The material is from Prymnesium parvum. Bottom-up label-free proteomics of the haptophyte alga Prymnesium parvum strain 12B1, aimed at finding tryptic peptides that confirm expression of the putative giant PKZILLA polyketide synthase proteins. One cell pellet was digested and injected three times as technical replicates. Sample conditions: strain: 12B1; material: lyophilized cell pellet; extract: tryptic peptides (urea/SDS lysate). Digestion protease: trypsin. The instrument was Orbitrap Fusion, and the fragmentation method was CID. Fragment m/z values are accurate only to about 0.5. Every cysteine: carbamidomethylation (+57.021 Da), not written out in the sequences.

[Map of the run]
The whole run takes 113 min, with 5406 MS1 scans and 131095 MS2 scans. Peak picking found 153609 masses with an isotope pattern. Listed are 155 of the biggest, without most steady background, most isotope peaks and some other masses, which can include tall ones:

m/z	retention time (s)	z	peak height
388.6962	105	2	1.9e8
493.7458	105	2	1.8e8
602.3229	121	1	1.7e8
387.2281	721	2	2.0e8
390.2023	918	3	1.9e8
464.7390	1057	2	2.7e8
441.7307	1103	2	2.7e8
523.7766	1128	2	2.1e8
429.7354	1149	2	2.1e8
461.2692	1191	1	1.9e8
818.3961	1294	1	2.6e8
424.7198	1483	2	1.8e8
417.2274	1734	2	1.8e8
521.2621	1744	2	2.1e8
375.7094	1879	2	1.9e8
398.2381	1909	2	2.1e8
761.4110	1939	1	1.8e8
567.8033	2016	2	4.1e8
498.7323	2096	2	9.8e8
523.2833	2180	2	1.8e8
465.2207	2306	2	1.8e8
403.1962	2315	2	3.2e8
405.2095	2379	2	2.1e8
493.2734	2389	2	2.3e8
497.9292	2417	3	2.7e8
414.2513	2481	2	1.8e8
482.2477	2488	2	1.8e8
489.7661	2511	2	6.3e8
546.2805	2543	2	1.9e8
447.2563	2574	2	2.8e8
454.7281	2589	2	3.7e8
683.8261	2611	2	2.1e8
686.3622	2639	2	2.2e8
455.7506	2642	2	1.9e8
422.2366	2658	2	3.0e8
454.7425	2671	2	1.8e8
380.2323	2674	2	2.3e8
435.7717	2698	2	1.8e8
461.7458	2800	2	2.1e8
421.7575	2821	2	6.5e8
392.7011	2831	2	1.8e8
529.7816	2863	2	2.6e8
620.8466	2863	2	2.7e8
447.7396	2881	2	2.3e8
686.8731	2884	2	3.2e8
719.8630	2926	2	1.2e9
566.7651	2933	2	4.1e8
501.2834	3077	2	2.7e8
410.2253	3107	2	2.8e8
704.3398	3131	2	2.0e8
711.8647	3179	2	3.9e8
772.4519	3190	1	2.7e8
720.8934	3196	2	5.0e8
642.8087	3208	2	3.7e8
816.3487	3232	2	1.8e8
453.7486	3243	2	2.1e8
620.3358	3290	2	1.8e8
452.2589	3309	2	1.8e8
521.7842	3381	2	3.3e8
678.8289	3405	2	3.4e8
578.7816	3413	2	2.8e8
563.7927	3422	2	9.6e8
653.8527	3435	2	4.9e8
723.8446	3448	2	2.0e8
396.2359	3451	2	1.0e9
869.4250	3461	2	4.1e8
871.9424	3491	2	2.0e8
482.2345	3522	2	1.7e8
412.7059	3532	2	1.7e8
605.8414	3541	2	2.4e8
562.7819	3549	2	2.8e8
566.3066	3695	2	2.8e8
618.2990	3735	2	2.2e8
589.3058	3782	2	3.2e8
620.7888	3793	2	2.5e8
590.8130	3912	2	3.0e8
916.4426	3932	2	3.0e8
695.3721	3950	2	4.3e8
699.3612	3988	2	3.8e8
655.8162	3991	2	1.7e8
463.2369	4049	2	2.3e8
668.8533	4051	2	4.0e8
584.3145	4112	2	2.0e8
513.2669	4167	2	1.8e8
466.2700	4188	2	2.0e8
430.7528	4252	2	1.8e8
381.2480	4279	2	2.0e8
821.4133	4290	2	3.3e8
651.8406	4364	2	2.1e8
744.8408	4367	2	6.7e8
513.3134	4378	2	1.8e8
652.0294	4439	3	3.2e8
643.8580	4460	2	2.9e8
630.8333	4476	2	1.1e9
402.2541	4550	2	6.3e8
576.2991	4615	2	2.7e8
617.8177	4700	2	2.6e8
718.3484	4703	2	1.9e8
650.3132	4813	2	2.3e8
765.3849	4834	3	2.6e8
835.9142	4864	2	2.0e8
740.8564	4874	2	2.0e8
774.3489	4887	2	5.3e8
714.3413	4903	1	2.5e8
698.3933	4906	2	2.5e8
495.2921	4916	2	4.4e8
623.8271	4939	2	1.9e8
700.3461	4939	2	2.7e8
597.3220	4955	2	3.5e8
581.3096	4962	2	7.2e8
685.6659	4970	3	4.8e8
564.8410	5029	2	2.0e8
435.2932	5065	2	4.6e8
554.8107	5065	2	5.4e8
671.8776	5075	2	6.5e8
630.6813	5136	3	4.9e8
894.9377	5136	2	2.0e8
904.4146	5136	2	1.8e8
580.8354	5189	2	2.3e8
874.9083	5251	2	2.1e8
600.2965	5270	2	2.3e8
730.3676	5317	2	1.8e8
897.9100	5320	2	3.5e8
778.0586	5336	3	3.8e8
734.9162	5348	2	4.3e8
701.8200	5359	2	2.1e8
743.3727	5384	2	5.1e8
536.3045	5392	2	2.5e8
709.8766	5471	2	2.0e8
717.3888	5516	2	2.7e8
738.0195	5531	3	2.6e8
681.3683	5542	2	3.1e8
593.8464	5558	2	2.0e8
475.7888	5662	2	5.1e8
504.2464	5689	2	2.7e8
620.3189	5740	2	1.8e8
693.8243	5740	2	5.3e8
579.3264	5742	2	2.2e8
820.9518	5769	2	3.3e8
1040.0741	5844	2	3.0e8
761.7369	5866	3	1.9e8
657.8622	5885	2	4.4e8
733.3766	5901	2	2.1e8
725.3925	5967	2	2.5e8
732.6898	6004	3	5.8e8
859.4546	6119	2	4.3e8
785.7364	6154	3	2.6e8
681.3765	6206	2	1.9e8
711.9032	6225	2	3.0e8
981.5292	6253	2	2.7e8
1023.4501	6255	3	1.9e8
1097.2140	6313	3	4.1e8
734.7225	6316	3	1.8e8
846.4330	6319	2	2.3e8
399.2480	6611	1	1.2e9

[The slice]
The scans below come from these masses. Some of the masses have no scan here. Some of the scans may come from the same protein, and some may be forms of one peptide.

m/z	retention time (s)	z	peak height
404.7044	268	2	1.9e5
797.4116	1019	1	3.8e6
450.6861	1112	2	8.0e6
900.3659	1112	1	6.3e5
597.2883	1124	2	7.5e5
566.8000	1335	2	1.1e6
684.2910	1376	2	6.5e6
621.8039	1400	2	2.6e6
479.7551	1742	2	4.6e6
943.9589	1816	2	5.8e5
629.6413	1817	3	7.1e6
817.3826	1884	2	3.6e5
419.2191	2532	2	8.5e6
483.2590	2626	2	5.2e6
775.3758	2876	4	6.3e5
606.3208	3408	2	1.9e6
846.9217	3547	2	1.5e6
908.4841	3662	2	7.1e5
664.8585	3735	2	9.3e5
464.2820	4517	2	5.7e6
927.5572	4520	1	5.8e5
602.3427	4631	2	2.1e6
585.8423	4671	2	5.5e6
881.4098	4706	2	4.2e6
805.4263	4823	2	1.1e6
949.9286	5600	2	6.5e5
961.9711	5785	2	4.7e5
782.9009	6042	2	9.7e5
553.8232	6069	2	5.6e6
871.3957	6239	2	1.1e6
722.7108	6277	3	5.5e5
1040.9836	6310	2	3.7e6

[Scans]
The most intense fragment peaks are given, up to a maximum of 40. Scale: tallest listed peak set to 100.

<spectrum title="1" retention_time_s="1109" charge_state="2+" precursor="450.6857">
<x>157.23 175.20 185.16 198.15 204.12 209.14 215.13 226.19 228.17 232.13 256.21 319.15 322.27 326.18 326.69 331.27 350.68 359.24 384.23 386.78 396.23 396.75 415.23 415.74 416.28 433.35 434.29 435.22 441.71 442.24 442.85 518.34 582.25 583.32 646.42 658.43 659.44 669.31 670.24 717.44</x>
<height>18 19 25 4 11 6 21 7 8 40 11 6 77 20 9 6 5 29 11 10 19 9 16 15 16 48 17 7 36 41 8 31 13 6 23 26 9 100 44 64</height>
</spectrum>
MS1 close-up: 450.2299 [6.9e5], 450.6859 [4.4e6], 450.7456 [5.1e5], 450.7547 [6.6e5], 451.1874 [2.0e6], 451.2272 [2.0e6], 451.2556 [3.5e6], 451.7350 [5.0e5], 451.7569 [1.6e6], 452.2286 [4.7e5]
Peptide call: ACSFCAGK - 99%
Fragment matches:
* 582.25 = y5+
* 669.31 = y6+
* 415.23 = y7++
* 232.13 = b2+
* 319.15 = b3+
* 204.12 = y2+ or a2+
* 441.71 = p-H2O++
* 583.32 = y5+ M+1
* 670.24 = y6+ M+1

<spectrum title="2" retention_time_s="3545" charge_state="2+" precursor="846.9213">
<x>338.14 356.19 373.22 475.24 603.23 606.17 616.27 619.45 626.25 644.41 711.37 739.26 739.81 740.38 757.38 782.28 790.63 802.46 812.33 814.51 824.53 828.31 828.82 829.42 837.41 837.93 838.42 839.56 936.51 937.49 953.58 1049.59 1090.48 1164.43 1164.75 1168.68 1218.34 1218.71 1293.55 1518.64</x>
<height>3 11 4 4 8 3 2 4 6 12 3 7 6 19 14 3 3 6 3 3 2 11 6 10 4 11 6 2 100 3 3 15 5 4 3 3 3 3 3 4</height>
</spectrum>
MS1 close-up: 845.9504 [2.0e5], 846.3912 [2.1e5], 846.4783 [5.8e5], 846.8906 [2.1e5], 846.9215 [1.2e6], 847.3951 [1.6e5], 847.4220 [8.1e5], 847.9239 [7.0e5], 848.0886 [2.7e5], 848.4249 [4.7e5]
Peptide call: ITGQEDIPVHQNWR - 99%
Fragment matches:
* 475.24 = y3+
* 603.23 = y4+
* 740.38 = y5+
* 936.51 = y7+
* 1049.59 = y8+
* 1164.43 = y9+
* 1293.55 = y10+
* 711.37 = y11++
* 739.81 = y12++
* 790.63 = y13++
* 644.41 = b6+
* 757.38 = b7+
* 953.58 = b9+
* 1090.48 = b10+
* 1218.71 = b11+
* 1518.64 = b13+
* 626.25 = b6-H2O+
* 739.26 = b7-H2O+
* 837.41 = b8-NH3+
* 616.27 = a6+
* 837.93 = p-H2O++
* 937.49 = y7+ M+1

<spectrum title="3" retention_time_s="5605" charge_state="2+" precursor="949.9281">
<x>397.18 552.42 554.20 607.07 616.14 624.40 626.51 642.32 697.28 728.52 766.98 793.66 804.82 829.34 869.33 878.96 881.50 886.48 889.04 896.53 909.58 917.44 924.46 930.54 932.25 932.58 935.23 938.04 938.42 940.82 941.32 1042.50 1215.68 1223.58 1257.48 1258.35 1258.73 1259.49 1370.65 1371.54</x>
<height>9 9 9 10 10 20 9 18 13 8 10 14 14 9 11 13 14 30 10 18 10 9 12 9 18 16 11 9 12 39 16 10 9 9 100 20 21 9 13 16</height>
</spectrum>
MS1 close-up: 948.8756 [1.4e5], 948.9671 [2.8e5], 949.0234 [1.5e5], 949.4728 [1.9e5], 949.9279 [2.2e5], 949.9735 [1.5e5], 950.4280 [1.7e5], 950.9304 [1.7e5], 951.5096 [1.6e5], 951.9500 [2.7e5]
Peptide call: ASIQELPDFCEGVYDR - 60%
Fragment matches:
* 552.42 = y4+
* 1257.48 = y10+
* 1370.65 = y11+
* 642.32 = b6+
* 624.40 = b6-H2O+
* 940.82 = p-H2O++
* 1258.35 = y10+ M+1

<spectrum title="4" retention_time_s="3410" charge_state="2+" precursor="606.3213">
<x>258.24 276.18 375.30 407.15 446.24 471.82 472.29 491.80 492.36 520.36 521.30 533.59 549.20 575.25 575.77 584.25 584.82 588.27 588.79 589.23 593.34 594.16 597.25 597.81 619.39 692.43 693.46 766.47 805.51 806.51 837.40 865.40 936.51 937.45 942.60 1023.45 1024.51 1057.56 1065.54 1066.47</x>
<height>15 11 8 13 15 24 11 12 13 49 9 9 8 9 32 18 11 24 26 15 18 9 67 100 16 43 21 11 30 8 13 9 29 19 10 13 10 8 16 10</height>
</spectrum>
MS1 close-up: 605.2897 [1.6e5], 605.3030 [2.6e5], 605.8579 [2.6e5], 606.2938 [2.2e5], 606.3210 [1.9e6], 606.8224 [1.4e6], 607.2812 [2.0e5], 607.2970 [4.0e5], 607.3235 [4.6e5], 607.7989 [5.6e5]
Peptide call: GPDHIVFAVEK - 99%
Fragment matches:
* 276.18 = y2+
* 375.30 = y3+
* 446.24 = y4+
* 593.34 = y5+
* 692.43 = y6+
* 805.51 = y7+
* 942.60 = y8+
* 471.82 = y8++
* 1057.56 = y9+
* 407.15 = b4+
* 520.36 = b5+
* 619.39 = b6+
* 766.47 = b7+
* 837.40 = b8+
* 936.51 = b9+
* 1065.54 = b10+
* 258.24 = y2-H2O+
* 597.81 = p-H2O++
* 521.30 = b5+ M+1
* 594.16 = y5+ M+1
* 693.46 = y6+ M+1
* 806.51 = y7+ M+1
* 937.45 = b9+ M+1
* 1066.47 = b10+ M+1

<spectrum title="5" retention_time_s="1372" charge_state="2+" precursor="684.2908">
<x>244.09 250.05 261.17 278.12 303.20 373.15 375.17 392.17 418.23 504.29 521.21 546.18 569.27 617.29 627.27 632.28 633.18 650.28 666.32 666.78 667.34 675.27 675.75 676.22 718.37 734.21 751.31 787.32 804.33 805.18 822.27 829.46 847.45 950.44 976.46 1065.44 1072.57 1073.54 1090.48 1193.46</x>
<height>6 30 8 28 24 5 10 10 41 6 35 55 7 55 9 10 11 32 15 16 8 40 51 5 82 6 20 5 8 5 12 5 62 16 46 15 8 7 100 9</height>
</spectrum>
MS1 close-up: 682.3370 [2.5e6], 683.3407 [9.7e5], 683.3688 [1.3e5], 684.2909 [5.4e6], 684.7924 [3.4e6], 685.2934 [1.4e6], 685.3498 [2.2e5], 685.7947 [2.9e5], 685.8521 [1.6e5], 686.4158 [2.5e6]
Peptide call: NYNEETAQDGAR - 99%
Fragment matches:
* 303.20 = y3+
* 418.23 = y4+
* 546.18 = y5+
* 617.29 = y6+
* 718.37 = y7+
* 847.45 = y8+
* 976.46 = y9+
* 1090.48 = y10+
* 627.27 = y11++
* 278.12 = b2+
* 392.17 = b3+
* 521.21 = b4+
* 650.28 = b5+
* 751.31 = b6+
* 822.27 = b7+
* 950.44 = b8+
* 1065.44 = b9+
* 1193.46 = b11+
* 829.46 = y8-H2O+
* 1072.57 = y10-H2O+
* 261.17 = b2-NH3+
* 375.17 = b3-NH3+
* 504.29 = b4-NH3+
* 632.28 = b5-H2O+
* 633.18 = b5-NH3+
* 734.21 = b6-NH3+
* 804.33 = b7-H2O+
* 250.05 = a2+
* 675.75 = p-H2O++
* 805.18 = b7-H2O+ M+1

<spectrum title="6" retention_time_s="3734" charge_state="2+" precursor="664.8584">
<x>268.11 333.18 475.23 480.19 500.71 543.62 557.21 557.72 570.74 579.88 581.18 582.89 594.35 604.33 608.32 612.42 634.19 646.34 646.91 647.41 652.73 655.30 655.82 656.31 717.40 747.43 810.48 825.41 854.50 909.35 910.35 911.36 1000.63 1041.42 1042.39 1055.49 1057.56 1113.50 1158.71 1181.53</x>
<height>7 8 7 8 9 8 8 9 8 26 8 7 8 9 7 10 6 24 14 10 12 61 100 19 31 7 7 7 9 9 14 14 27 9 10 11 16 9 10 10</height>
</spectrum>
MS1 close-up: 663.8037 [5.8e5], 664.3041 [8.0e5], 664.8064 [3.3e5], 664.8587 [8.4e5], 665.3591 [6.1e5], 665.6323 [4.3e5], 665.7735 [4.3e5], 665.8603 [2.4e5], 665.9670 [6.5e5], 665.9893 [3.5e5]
Peptide call: VATGPSVLEAASAR - 99%
Fragment matches:
* 333.18 = y3+
* 475.23 = y5+
* 604.33 = y6+
* 717.40 = y7+
* 1000.63 = y10+
* 500.71 = y10++
* 1057.56 = y11+
* 1158.71 = y12+
* 579.88 = y12++
* 612.42 = b7+
* 854.50 = b9+
* 594.35 = b7-H2O+
* 655.82 = p-H2O++

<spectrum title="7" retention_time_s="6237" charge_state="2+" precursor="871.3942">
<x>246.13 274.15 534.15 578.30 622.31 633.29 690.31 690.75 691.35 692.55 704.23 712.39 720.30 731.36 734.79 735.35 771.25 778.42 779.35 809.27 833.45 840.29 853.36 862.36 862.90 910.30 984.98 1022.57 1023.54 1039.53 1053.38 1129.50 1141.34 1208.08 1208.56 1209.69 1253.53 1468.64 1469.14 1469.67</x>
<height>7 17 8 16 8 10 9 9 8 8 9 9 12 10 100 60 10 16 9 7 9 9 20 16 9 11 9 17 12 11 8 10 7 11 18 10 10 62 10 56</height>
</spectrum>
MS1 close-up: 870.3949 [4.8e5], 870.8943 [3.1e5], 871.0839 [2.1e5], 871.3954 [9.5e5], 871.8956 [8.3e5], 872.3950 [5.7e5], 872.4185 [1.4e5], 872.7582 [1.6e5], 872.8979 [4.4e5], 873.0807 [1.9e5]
Peptide call: CLPYWDESICSALK - 90%
Fragment matches:
* 578.30 = y5+
* 691.35 = y6+
* 778.42 = y7+
* 1022.57 = y9+
* 1208.56 = y10+
* 1468.64 = y12+
* 734.79 = y12++
* 274.15 = b2+
* 534.15 = b4+
* 720.30 = b5+
* 246.13 = a2+
* 862.36 = p-H2O++
* 779.35 = y7+ M+1
* 1023.54 = y9+ M+1
* 1209.69 = y10+ M+1

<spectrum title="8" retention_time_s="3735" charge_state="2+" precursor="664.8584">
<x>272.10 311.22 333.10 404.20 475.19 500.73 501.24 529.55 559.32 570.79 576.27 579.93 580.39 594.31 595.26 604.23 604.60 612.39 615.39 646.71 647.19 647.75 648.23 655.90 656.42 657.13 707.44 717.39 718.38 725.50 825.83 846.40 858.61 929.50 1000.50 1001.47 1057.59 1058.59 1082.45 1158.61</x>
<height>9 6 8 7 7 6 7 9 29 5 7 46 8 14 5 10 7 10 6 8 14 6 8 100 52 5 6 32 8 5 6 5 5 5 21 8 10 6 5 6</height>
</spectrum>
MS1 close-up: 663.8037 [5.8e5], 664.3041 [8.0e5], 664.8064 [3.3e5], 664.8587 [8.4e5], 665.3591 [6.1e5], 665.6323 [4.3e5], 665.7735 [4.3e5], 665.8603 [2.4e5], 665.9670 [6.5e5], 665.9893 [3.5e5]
The same precursor as scan 6 and at about the same time. Shared peaks include scan 6's y5+, y6+, y7+, y10+, y10++, y11+, y12+ and y12++.
Peptide call: VATGPSVLEAASAR - 99%
Fragment matches:
* 333.10 = y3+
* 404.20 = y4+
* 475.19 = y5+
* 604.23 = y6+
* 717.39 = y7+
* 1000.50 = y10+
* 500.73 = y10++
* 1057.59 = y11+
* 529.55 = y11++
* 1158.61 = y12+
* 579.93 = y12++
* 615.39 = y13++
* 272.10 = b3+
* 612.39 = b7+
* 725.50 = b8+
* 570.79 = y12-H2O++
* 311.22 = b4-H2O+
* 594.31 = b7-H2O+
* 707.44 = b8-H2O+
* 655.90 = p-H2O++
* 595.26 = b7-H2O+ M+1
* 718.38 = y7+ M+1
* 1001.47 = y10+ M+1
* 1058.59 = y11+ M+1

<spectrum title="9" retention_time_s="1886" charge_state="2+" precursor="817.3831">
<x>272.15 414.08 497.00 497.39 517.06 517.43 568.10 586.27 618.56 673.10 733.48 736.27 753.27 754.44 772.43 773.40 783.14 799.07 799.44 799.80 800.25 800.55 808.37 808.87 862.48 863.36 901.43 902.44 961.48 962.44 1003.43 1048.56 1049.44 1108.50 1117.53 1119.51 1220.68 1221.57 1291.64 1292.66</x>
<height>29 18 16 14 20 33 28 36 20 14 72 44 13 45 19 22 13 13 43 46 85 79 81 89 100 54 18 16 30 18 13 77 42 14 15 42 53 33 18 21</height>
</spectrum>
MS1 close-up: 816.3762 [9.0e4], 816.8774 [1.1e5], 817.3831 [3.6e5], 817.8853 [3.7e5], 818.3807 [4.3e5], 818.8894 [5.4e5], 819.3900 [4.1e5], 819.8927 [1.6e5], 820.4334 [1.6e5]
Peptide call: AEAAATASVEDTGANGAK - 99%
Fragment matches:
* 517.43 = y6+
* 618.56 = y7+
* 733.48 = y8+
* 862.48 = y9+
* 961.48 = y10+
* 1048.56 = y11+
* 1119.51 = y12+
* 1220.68 = y13+
* 1291.64 = y14+
* 272.15 = b3+
* 414.08 = b5+
* 586.27 = b7+
* 772.43 = b9+
* 901.43 = b10+
* 1117.53 = b12+
* 497.39 = b6-H2O+
* 754.44 = b9-H2O+
* 673.10 = y15-H2O++ or b8+
* 808.87 = p-H2O++
* 863.36 = y9+ M+1
* 962.44 = y10+ M+1
* 1049.44 = y11+ M+1
* 1221.57 = y13+ M+1

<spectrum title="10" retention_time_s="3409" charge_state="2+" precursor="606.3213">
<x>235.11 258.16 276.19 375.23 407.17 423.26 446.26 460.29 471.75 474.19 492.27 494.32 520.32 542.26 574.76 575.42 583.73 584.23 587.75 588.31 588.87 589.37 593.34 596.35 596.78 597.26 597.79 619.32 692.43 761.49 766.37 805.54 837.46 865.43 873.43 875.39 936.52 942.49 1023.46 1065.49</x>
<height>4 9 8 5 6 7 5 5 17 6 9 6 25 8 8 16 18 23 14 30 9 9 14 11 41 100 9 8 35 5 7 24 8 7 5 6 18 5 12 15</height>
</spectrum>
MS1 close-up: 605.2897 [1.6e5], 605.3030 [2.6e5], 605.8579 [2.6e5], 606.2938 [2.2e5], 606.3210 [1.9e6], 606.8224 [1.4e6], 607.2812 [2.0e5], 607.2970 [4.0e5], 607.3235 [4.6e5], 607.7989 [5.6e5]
Same precursor as scan 4 and at about the same time. Shared peaks include scan 4's y2+, y3+, y4+, y5+, y6+, y7+, y8+ and y8++.
Peptide call: GPDHIVFAVEK - 99%
Fragment matches:
* 276.19 = y2+
* 375.23 = y3+
* 446.26 = y4+
* 593.34 = y5+
* 692.43 = y6+
* 805.54 = y7+
* 942.49 = y8+
* 471.75 = y8++
* 407.17 = b4+
* 520.32 = b5+
* 619.32 = b6+
* 766.37 = b7+
* 837.46 = b8+
* 936.52 = b9+
* 1065.49 = b10+
* 258.16 = y2-H2O+
* 575.42 = y5-H2O+
* 492.27 = a5+
* 597.26 = p-H2O++

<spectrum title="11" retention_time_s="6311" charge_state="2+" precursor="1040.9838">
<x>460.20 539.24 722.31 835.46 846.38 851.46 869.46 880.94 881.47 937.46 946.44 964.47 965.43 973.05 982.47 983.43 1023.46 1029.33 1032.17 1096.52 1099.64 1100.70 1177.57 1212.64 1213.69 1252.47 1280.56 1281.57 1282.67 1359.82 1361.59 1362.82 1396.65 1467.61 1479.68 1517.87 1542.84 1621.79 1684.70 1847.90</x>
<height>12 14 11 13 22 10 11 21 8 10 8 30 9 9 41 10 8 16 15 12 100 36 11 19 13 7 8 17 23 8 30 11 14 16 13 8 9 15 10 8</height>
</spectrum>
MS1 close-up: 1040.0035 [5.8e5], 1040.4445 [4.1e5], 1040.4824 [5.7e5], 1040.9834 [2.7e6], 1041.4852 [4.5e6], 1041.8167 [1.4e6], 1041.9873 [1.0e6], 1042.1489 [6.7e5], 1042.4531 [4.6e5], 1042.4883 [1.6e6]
Peptide call: AEAAEAAAN(+0.98)GEWEAAVAAYSK - 55%
Fragment matches:
* 539.24 = y5+
* 1281.57 = y12+
* 1396.65 = y13+
* 1467.61 = y14+
* 1542.84 = b16+
* 1684.70 = b18+
* 1847.90 = b19+
* 1032.17 = p-H2O++

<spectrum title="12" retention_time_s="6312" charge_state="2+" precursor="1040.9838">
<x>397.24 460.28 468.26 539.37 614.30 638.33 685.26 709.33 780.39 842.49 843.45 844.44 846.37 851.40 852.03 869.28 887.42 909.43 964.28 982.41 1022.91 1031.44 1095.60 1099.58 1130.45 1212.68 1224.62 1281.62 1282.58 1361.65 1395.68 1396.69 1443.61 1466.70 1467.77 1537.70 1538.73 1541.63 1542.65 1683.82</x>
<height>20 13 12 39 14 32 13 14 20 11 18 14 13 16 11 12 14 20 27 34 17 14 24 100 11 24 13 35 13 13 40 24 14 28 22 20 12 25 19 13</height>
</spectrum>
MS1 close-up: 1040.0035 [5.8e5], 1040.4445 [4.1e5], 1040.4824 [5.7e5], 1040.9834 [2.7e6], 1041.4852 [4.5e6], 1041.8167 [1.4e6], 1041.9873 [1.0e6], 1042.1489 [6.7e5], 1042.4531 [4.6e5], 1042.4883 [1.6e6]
Peptide call: AEAAEAAANGEWEAAVAAYSK selected as M+1 - 99%
Fragment matches:
* 397.24 = y3+
* 468.26 = y4+
* 539.37 = y5+
* 638.33 = y6+
* 709.33 = y7+
* 780.39 = y8+
* 909.43 = y9+
* 1095.60 = y10+
* 1224.62 = y11+
* 1281.62 = y12+
* 1395.68 = y13+
* 1466.70 = y14+
* 1537.70 = y15+
* 614.30 = b7+
* 685.26 = b8+
* 1541.63 = b16+
* 1683.82 = b18+
* 1031.44 = p-H2O++
* 1396.69 = y13+ M+1
* 1467.77 = y14+ M+1
* 1538.73 = y15+ M+1
* 1542.65 = b16+ M+1

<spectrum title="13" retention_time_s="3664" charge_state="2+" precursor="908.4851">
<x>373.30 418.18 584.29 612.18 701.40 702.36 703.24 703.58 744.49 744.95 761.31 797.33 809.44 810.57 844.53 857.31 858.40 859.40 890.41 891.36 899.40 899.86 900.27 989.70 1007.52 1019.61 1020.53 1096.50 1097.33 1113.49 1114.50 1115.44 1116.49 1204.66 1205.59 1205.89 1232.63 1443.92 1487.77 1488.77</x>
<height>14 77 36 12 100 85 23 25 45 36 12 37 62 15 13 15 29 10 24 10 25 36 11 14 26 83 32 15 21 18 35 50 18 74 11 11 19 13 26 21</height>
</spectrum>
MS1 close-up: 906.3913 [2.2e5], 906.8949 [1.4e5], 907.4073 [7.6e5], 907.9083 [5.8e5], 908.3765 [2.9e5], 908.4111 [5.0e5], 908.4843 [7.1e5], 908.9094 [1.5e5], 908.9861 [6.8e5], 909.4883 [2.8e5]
Peptide call: VASAPSVGQPLPQPNPTR - 90%
Fragment matches:
* 373.30 = y3+
* 584.29 = y5+
* 809.44 = y7+
* 1019.61 = y9+
* 1204.66 = y11+
* 1487.77 = y14+
* 744.49 = y14++
* 612.18 = b7+
* 797.33 = b9+
* 1007.52 = b11+
* 1232.63 = b13+
* 899.86 = p-H2O++
* 810.57 = y7+ M+1
* 1020.53 = y9+ M+1
* 1205.59 = y11+ M+1
* 1488.77 = y14+ M+1

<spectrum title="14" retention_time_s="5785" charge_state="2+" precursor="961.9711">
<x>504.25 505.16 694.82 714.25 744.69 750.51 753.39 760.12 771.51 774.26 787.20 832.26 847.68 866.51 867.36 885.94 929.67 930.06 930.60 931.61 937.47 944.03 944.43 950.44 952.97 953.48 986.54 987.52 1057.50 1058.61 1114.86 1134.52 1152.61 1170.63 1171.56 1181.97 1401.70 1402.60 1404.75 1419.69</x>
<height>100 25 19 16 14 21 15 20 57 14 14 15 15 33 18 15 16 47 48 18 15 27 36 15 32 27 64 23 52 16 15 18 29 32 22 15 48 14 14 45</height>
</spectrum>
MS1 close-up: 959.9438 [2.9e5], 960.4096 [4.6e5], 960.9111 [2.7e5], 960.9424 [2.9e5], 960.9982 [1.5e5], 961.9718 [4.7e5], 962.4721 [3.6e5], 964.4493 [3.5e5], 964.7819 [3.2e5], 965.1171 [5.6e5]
Peptide call: FQQDSFLAGGTGPIPTMR - 99%
Fragment matches:
* 504.25 = y4+
* 771.51 = y7+
* 986.54 = y10+
* 1057.50 = y11+
* 1170.63 = y12+
* 1404.75 = y14+
* 866.51 = b7+
* 937.47 = b8+
* 1419.69 = b14+
* 1134.52 = b11-H2O+
* 1401.70 = b14-H2O+
* 753.39 = b6+ or y7-H2O+
* 1152.61 = b11+ or y12-H2O+
* 952.97 = p-H2O++
* 505.16 = y4+ M+1
* 867.36 = b7+ M+1
* 987.52 = y10+ M+1
* 1058.61 = y11+ M+1
* 1171.56 = y12+ M+1
* 1402.60 = b14-H2O+ M+1

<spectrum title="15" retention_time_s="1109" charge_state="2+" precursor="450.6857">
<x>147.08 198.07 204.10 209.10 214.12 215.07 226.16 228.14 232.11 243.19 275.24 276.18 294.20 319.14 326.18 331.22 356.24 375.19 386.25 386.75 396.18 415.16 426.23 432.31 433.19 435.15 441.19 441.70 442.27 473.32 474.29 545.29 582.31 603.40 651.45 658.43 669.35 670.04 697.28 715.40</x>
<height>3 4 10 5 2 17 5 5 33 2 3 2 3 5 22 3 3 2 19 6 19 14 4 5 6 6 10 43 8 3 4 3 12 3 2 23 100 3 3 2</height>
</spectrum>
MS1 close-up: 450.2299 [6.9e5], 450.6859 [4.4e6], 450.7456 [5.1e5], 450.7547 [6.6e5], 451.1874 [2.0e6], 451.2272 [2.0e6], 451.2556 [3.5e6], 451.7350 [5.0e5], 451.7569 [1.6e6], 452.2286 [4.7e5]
Same precursor as scan 1 and at about the same time. Recurring here: scan 1's b2+, b3+, y5+, y6+ and y7++.
Peptide call: ACSFCAGK - 99%
Fragment matches:
* 147.08 = y1+
* 275.24 = y3+
* 435.15 = y4+
* 582.31 = y5+
* 669.35 = y6+
* 415.16 = y7++
* 232.11 = b2+
* 319.14 = b3+
* 697.28 = b6+
* 326.18 = y6-H2O++
* 214.12 = b2-H2O+
* 215.07 = b2-NH3+
* 204.10 = a2+ or y2+
* 441.70 = p-H2O++

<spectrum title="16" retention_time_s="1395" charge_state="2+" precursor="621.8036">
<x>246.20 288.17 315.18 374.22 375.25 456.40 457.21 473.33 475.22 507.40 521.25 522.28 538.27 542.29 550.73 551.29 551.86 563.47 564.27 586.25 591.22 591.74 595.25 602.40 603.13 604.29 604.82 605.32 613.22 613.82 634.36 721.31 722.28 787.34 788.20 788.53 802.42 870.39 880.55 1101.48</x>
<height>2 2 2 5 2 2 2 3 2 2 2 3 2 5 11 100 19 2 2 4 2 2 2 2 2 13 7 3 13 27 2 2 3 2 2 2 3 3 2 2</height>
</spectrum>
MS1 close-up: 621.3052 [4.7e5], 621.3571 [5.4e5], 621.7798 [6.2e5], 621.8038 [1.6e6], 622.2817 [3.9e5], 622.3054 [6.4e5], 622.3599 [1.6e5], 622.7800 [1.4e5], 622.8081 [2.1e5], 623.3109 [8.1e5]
Peptide call: AAPTDNAEVQAR - 99%
Fragment matches:
* 246.20 = y2+
* 374.22 = y3+
* 473.33 = y4+
* 602.40 = y5+
* 550.73 = y10++
* 586.25 = y11++

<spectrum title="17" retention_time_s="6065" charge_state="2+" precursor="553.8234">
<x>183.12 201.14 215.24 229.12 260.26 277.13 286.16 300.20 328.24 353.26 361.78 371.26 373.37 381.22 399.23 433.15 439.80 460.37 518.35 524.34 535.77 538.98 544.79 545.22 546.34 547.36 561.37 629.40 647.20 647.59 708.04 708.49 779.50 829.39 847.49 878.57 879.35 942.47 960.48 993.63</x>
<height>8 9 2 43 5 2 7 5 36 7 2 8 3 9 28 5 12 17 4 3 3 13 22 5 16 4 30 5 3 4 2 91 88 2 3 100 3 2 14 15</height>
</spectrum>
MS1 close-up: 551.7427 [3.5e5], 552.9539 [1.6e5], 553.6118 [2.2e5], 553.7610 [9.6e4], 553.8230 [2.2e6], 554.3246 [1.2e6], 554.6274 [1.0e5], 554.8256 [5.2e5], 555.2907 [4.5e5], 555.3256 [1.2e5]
Peptide call: IDVAFTSLLK - 99%
Fragment matches:
* 260.26 = y2+
* 373.37 = y3+
* 460.37 = y4+
* 561.37 = y5+
* 708.49 = y6+
* 779.50 = y7+
* 878.57 = y8+
* 439.80 = y8++
* 993.63 = y9+
* 229.12 = b2+
* 328.24 = b3+
* 399.23 = b4+
* 546.34 = b5+
* 847.49 = b8+
* 960.48 = b9+
* 381.22 = b4-H2O+
* 629.40 = b6-H2O+
* 829.39 = b8-H2O+
* 942.47 = b9-H2O+
* 201.14 = a2+
* 300.20 = a3+
* 371.26 = a4+
* 518.35 = a5+
* 544.79 = p-H2O++
* 547.36 = b5+ M+1

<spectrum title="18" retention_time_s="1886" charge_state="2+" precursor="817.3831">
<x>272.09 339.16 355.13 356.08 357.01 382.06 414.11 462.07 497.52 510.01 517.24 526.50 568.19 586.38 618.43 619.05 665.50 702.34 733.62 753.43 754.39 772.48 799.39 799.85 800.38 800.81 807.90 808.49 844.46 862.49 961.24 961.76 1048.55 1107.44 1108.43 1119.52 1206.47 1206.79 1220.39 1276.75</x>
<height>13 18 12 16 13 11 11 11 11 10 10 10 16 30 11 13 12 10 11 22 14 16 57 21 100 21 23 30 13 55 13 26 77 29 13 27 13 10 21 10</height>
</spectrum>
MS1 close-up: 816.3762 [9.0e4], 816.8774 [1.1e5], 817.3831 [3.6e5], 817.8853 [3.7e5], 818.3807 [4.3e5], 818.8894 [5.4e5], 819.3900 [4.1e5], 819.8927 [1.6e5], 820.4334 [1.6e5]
Same precursor as scan 9 and at about the same time. Shared peaks include that scan's y6+, y7+, y8+, y9+, y10+, y11+, y12+ and y13+.
Peptide call: AEAAATASVEDTGANGAK - 99%
Fragment matches:
* 517.24 = y6+
* 618.43 = y7+
* 733.62 = y8+
* 862.49 = y9+
* 961.76 = y10+
* 1048.55 = y11+
* 1119.52 = y12+
* 1220.39 = y13+
* 272.09 = b3+
* 414.11 = b5+
* 586.38 = b7+
* 772.48 = b9+
* 844.46 = y9-H2O+
* 568.19 = b7-H2O+
* 808.49 = p-H2O++

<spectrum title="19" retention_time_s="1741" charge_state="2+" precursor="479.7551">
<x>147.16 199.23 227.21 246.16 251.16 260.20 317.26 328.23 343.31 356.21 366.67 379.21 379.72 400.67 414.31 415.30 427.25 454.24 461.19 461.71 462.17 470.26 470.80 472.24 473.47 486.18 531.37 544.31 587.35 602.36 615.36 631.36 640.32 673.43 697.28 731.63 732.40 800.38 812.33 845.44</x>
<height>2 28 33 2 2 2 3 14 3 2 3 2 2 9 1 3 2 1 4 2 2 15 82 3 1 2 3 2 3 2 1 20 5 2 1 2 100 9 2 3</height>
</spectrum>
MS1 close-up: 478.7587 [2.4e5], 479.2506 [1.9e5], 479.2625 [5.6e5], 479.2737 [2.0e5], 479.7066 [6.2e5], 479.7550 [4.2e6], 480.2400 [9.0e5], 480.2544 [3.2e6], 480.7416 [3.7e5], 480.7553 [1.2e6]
Peptide call: IITPEEEK - 60%
Fragment matches:
* 147.16 = y1+
* 631.36 = y5+
* 732.40 = y6+
* 366.67 = y6++
* 845.44 = y7+
* 227.21 = b2+
* 328.23 = b3+
* 199.23 = a2+
* 470.80 = p-H2O++

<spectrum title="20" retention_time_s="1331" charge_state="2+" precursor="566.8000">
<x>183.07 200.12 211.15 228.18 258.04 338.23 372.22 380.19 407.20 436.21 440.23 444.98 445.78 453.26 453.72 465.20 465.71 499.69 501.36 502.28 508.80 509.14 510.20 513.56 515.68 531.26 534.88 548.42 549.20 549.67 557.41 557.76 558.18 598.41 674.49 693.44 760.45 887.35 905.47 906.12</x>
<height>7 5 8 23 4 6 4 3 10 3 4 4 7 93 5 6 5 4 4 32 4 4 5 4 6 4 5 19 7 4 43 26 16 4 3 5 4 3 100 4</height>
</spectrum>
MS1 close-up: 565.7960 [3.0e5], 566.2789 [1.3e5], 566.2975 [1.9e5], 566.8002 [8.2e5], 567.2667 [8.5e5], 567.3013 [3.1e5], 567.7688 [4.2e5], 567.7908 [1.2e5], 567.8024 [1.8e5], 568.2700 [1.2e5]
Peptide call: LNPDSAKPYK - 80%
Fragment matches:
* 407.20 = y3+
* 693.44 = y6+
* 905.47 = y8+
* 453.26 = y8++
* 228.18 = b2+
* 440.23 = b4+
* 598.41 = b6+
* 211.15 = b2-NH3+
* 509.14 = b5-H2O+
* 200.12 = a2+
* 557.41 = p-H2O++

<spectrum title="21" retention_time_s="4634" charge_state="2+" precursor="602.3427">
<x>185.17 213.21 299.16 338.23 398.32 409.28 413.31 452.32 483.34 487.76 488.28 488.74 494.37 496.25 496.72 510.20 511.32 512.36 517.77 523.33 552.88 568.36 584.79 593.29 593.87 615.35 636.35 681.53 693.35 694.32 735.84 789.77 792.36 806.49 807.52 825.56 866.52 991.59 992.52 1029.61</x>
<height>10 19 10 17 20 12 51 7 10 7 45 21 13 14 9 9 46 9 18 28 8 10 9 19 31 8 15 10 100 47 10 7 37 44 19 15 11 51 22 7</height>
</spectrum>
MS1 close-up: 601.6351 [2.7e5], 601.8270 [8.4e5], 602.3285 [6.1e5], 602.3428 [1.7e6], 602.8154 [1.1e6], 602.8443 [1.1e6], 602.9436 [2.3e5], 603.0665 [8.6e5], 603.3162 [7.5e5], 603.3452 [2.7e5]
Peptide call: VLGQLGLNAYR - 99%
Fragment matches:
* 338.23 = y2+
* 409.28 = y3+
* 523.33 = y4+
* 636.35 = y5+
* 693.35 = y6+
* 806.49 = y7+
* 991.59 = y9+
* 496.25 = y9++
* 552.88 = y10++
* 213.21 = b2+
* 398.32 = b4+
* 511.32 = b5+
* 568.36 = b6+
* 681.53 = b7+
* 866.52 = b9+
* 1029.61 = b10+
* 494.37 = b5-NH3+
* 185.17 = a2+
* 483.34 = a5+
* 593.29 = p-H2O++
* 512.36 = b5+ M+1
* 694.32 = y6+ M+1
* 807.52 = y7+ M+1
* 992.52 = y9+ M+1

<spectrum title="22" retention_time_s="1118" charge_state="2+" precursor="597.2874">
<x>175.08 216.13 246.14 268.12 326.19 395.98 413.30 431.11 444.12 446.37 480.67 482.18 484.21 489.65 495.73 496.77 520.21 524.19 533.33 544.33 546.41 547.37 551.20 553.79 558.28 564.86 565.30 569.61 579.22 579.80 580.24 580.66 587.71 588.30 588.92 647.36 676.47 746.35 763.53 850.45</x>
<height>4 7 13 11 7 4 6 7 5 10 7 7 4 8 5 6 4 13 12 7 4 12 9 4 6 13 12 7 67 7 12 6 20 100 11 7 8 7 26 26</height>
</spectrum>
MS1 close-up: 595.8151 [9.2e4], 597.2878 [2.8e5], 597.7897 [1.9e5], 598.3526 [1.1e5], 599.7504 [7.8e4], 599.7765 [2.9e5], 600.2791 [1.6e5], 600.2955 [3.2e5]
Peptide call: AGSQSSETSLAR - 99%
Fragment matches:
* 175.08 = y1+
* 246.14 = y2+
* 446.37 = y4+
* 547.37 = y5+
* 676.47 = y6+
* 763.53 = y7+
* 850.45 = y8+
* 533.33 = y10++
* 216.13 = b3+
* 431.11 = b5+
* 647.36 = b7+
* 746.35 = y7-NH3+
* 326.19 = b4-H2O+
* 413.30 = b5-H2O+
* 588.30 = p-H2O++

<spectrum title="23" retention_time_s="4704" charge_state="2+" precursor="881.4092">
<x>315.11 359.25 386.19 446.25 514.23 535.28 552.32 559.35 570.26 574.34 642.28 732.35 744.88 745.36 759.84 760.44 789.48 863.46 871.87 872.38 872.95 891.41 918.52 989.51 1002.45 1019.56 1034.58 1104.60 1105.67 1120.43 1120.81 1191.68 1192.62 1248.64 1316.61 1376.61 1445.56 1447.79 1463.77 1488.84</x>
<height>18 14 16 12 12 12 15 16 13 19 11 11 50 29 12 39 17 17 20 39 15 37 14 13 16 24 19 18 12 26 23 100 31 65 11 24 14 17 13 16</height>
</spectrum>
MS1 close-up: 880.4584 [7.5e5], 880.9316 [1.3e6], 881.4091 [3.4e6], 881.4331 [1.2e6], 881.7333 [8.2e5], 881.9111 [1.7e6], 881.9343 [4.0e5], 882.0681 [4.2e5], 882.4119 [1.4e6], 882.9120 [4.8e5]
Peptide call: NEAAQGATQMWQEGLK - 99%
Fragment matches:
* 446.25 = y4+
* 574.34 = y5+
* 760.44 = y6+
* 891.41 = y7+
* 1019.56 = y8+
* 1120.43 = y9+
* 1191.68 = y10+
* 1248.64 = y11+
* 1376.61 = y12+
* 1447.79 = y13+
* 759.84 = y14++
* 315.11 = b3+
* 386.19 = b4+
* 514.23 = b5+
* 642.28 = b7+
* 1002.45 = b10+
* 1316.61 = b12+
* 1445.56 = b13+
* 872.38 = p-H2O++
* 1192.62 = y10+ M+1

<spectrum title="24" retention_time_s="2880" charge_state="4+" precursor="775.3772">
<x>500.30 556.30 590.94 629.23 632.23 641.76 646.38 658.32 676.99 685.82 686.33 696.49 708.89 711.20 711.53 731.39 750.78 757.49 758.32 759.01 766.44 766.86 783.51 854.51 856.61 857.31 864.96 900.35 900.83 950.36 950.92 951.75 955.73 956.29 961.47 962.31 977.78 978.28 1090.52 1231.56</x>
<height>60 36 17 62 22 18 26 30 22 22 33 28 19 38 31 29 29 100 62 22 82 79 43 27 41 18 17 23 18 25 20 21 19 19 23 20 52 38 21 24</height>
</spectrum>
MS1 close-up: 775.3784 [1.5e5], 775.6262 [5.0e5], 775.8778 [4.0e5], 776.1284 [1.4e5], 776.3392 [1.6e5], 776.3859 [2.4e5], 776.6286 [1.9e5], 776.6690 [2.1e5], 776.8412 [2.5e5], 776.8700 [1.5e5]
Peptide call: PASSSNRPSNISTATSPNVSSTTASPHLDSK - 90%
Fragment matches:
* 696.49 = y6+
* 783.51 = y7+
* 854.51 = y8+
* 955.73 = y9+
* 864.96 = y17++
* 900.35 = y18++
* 950.92 = y19++
* 977.78 = y29+++
* 556.30 = b11++
* 686.33 = b14++

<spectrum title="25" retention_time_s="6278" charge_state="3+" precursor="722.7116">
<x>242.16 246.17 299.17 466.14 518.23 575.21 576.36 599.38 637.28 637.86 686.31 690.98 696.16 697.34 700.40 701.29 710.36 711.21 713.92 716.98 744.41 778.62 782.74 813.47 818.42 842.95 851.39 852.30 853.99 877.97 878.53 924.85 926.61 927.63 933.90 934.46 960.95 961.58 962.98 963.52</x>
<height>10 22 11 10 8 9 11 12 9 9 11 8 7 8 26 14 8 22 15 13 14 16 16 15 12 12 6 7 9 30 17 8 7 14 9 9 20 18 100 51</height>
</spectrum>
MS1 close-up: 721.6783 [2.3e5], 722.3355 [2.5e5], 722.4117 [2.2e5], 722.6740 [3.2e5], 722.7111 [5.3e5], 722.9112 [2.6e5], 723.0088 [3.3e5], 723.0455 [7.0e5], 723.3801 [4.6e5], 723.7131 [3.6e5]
Peptide call: LQGLAQALEFDQAAHLVDAR - 99%
Fragment matches:
* 246.17 = y2+
* 710.36 = y6+
* 852.30 = y8+
* 686.31 = y12++
* 778.62 = y14++
* 877.97 = y16++
* 934.46 = y17++
* 962.98 = y18++
* 242.16 = b2+
* 299.17 = b3+
* 853.99 = b16++
* 960.95 = b18++
* 716.98 = p-H2O+++

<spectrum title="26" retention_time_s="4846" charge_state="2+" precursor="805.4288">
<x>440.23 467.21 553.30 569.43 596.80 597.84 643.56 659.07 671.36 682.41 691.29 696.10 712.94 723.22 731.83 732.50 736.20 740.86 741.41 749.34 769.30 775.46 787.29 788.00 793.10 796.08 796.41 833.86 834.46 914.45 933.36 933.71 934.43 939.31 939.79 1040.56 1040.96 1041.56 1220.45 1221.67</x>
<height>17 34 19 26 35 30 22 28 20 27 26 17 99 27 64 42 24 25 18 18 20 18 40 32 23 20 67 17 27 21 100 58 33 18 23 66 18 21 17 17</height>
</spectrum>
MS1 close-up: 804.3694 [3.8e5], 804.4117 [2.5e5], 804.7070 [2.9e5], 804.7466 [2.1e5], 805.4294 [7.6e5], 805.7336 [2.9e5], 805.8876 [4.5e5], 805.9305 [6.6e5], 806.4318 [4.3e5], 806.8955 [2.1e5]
Peptide call: ANPTWTGTVIEPVPK - 90%
Fragment matches:
* 440.23 = y4+
* 569.43 = y5+
* 682.41 = y6+
* 939.79 = y9+
* 1040.56 = y10+
* 712.94 = y13++
* 671.36 = b6+
* 553.30 = b5-NH3+
* 796.41 = p-H2O++

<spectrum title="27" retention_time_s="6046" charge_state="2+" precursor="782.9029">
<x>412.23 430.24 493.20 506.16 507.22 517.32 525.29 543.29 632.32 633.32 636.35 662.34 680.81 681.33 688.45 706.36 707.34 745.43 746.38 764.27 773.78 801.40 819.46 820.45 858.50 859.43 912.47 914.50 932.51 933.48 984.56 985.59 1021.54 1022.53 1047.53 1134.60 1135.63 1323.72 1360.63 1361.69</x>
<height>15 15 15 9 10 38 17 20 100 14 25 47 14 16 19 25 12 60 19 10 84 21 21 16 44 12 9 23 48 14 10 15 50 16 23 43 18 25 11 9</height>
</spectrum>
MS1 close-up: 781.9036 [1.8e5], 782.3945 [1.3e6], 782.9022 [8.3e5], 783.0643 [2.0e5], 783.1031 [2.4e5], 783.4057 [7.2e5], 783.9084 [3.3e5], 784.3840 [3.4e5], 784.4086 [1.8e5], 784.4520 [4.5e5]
Peptide call: SADGVLYLIDPSEGK selected as M+1 - 90%
Fragment matches:
* 517.32 = y5+
* 632.32 = y6+
* 745.43 = y7+
* 858.50 = y8+
* 1021.54 = y9+
* 1134.60 = y10+
* 430.24 = b5+
* 543.29 = b6+
* 706.36 = b7+
* 819.46 = b8+
* 932.51 = b9+
* 1047.53 = b10+
* 1360.63 = b13+
* 412.23 = b5-H2O+
* 525.29 = b6-H2O+
* 688.45 = b7-H2O+
* 801.40 = b8-H2O+
* 914.50 = b9-H2O+
* 773.78 = p-H2O++
* 633.32 = y6+ M+1
* 707.34 = b7+ M+1
* 746.38 = y7+ M+1
* 859.43 = y8+ M+1
* 933.48 = b9+ M+1
* 1022.53 = y9+ M+1
* 1135.63 = y10+ M+1
* 1361.69 = b13+ M+1

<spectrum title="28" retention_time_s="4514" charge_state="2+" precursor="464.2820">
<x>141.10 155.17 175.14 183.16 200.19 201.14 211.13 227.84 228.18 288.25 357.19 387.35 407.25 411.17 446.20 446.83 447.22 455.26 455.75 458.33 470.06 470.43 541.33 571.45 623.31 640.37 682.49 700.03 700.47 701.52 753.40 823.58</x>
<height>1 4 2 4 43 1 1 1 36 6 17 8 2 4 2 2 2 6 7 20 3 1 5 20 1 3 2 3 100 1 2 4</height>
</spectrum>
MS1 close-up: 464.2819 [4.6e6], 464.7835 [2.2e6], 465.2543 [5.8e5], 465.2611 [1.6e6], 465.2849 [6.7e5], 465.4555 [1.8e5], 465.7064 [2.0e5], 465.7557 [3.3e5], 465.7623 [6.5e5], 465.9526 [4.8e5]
Peptide call: NIEIAVLR - 99%
Fragment matches:
* 175.14 = y1+
* 288.25 = y2+
* 387.35 = y3+
* 458.33 = y4+
* 571.45 = y5+
* 700.47 = y6+
* 407.25 = y7++
* 228.18 = b2+
* 357.19 = b3+
* 541.33 = b5+
* 640.37 = b6+
* 753.40 = b7+
* 682.49 = y6-H2O+
* 211.13 = b2-NH3+
* 200.19 = a2+
* 455.26 = p-H2O++
* 701.52 = y6+ M+1

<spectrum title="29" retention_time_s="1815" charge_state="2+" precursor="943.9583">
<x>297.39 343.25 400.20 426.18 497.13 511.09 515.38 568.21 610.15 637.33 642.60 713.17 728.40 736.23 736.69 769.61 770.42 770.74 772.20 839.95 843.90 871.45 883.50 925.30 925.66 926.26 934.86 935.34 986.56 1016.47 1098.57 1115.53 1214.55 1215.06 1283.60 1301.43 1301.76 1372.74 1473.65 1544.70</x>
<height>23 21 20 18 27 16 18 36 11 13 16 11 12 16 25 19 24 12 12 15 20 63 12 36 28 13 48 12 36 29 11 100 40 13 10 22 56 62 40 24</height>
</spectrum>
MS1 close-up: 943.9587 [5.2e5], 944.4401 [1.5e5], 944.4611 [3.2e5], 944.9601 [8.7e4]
Compared with scan 9, this peptide measures about 253.15 Da heavier. The peaks in common include that scan's b9+. Moved by the same mass: scan 9's y6+ to 770.42 (y8+ here), y7+ to 871.45 (y9+ here), y8+ to 986.56 (y10+ here), y9+ to 1115.53 (y11+ here), y10+ to 1214.55 (y12+ here).
Peptide call: AEAAATASVEDTGANGAKPR - 99%
Fragment matches:
* 400.20 = y3+
* 713.17 = y7+
* 770.42 = y8+
* 871.45 = y9+
* 986.56 = y10+
* 1115.53 = y11+
* 1214.55 = y12+
* 1301.76 = y13+
* 1372.74 = y14+
* 1473.65 = y15+
* 1544.70 = y16+
* 843.90 = y18++
* 343.25 = b4+
* 515.38 = b6+
* 772.20 = b9+
* 1016.47 = b11+
* 1098.57 = y11-NH3+
* 1283.60 = y13-H2O+
* 728.40 = y15-H2O++
* 497.13 = b6-H2O+
* 568.21 = b7-H2O+
* 883.50 = b10-H2O+
* 642.60 = y6+ or y13-H2O++
* 934.86 = p-H2O++

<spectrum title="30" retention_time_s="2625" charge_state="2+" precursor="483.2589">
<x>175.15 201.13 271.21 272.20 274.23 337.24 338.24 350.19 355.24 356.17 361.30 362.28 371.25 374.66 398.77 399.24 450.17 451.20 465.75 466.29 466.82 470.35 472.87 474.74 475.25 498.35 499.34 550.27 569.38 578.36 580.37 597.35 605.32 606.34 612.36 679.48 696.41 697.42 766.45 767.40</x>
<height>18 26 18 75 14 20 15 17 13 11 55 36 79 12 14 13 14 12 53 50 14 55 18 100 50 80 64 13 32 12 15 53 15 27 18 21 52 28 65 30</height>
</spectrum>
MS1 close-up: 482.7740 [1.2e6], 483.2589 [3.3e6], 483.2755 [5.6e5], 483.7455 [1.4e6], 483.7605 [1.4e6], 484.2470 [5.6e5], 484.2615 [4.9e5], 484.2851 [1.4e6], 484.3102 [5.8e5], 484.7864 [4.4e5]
Peptide call: unidentified

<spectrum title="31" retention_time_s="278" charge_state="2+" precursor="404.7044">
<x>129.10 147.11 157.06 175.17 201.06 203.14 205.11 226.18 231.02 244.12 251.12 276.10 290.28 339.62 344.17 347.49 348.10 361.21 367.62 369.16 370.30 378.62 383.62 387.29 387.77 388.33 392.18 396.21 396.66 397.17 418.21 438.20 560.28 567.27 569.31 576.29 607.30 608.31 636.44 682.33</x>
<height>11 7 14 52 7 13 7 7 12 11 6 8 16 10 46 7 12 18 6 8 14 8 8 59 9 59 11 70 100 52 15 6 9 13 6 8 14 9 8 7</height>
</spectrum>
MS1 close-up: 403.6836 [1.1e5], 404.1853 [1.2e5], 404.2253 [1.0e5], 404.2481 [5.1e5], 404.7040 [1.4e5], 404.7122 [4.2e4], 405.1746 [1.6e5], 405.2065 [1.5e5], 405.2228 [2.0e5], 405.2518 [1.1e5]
Peptide call: unknown

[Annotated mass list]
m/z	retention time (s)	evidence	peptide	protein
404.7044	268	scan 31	unlabelled	-
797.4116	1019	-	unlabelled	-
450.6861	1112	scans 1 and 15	ACSFCAGK	Uncharacterized protein (A0AB34JS23)
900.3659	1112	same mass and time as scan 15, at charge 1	ACSFCAGK	Uncharacterized protein (A0AB34JS23)
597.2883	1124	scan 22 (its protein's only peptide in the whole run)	AGSQSSETSLAR	PPM-type phosphatase domain-containing protein (A0AB34JAI5) (rests on one peptide)
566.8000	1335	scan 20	LNPDSAKPYK (uncertain)	Uncharacterized protein (A0AB34J706), if the peptide is right
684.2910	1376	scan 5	NYNEETAQDGAR	Proteasome subunit alpha type (A0AB34K9F0)
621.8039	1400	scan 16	AAPTDNAEVQAR	Mannosyltransferase (A0AB34I9Z0)
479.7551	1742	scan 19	IITPEEEK (uncertain)	Uncharacterized protein (A0AB34J706), if the peptide is right
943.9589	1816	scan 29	AEAAATASVEDTGANGAKPR	Uncharacterized protein (A0AB34JS23)
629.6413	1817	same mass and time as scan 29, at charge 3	AEAAATASVEDTGANGAKPR	Uncharacterized protein (A0AB34JS23)
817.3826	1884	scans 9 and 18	AEAAATASVEDTGANGAK	Uncharacterized protein (A0AB34JS23)
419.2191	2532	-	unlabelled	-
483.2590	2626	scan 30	unlabelled	-
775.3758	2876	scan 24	PASSSNRPSNISTATSPNVSSTTASPHLDSK	Cation/H+ exchanger transmembrane domain-containing protein (A0AB34JWL4)
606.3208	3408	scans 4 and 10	GPDHIVFAVEK	Proteasome subunit alpha type (A0AB34K9F0)
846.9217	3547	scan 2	ITGQEDIPVHQNWR	phosphoglycerate mutase (2,3-diphosphoglycerate-dependent) (A0AB34IMS7)
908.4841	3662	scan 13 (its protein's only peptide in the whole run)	VASAPSVGQPLPQPNPTR	MORN repeat-containing protein 3 (A0AB34IBJ3) (rests on one peptide)
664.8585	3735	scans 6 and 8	VATGPSVLEAASAR	Cation/H+ exchanger transmembrane domain-containing protein (A0AB34JWL4)
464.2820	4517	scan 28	NIEIAVLR	Proteasome subunit alpha type (A0AB34K9F0)
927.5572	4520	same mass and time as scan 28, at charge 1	NIEIAVLR	Proteasome subunit alpha type (A0AB34K9F0)
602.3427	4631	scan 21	VLGQLGLNAYR	Beta-glucosidase (A0AB34JPX0)
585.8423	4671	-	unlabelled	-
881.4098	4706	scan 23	NEAAQGATQMWQEGLK	phosphoglycerate mutase (2,3-diphosphoglycerate-dependent) (A0AB34IMS7)
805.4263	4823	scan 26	ANPTWTGTVIEPVPK	Methyltransferase FkbM domain-containing protein (A0AB34JAE6)
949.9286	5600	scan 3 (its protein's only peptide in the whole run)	ASIQELPDFCEGVYDR (uncertain)	Saccharopine dehydrogenase (NAD(+), L-glutamate-forming) (A0AB34IDD0), if the peptide is right (rests on one peptide)
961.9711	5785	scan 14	FQQDSFLAGGTGPIPTMR	Methyltransferase FkbM domain-containing protein (A0AB34JAE6)
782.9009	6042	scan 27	SADGVLYLIDPSEGK selected as M+1	-
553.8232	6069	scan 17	IDVAFTSLLK	phosphoglycerate mutase (2,3-diphosphoglycerate-dependent) (A0AB34IMS7)
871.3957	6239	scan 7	CLPYWDESICSALK	phosphoglycerate mutase (2,3-diphosphoglycerate-dependent) (A0AB34IMS7)
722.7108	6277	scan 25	LQGLAQALEFDQAAHLVDAR	Cation/H+ exchanger transmembrane domain-containing protein (A0AB34JWL4)
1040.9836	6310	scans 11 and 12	AEAAEAAANGEWEAAVAAYSK selected as M+1	Uncharacterized protein (A0AB34J706)

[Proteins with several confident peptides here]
- Scans 1, 9, 15, 18 and 29: 3 peptides of Uncharacterized protein (AB1Y20_018647, A0AB34JS23). These scans cover residues 67-74 and 156-175 of its 185 residues.
- Scans 2, 7, 17 and 23: 4 peptides of phosphoglycerate mutase (2,3-diphosphoglycerate-dependent) (AB1Y20_011002, A0AB34IMS7). These scans cover residues 72-97, 109-122 and 197-210 of its 302 residues.
- Scans 4, 5, 10 and 28: 3 peptides of Proteasome subunit alpha type (AB1Y20_001366, A0AB34K9F0). These scans cover residues 38-48, 176-187 and 203-210 of its 247 residues.
- Scans 6, 8, 24 and 25: 3 peptides of Cation/H+ exchanger transmembrane domain-containing protein (AB1Y20_015027, A0AB34JWL4). These scans cover residues 893-906, 1199-1229 and 1238-1257 of its 1853 residues.
- Scans 14 and 26: 2 peptides of Methyltransferase FkbM domain-containing protein (AB1Y20_002188, A0AB34JAE6). These scans cover residues 91-108 and 149-163 of its 390 residues.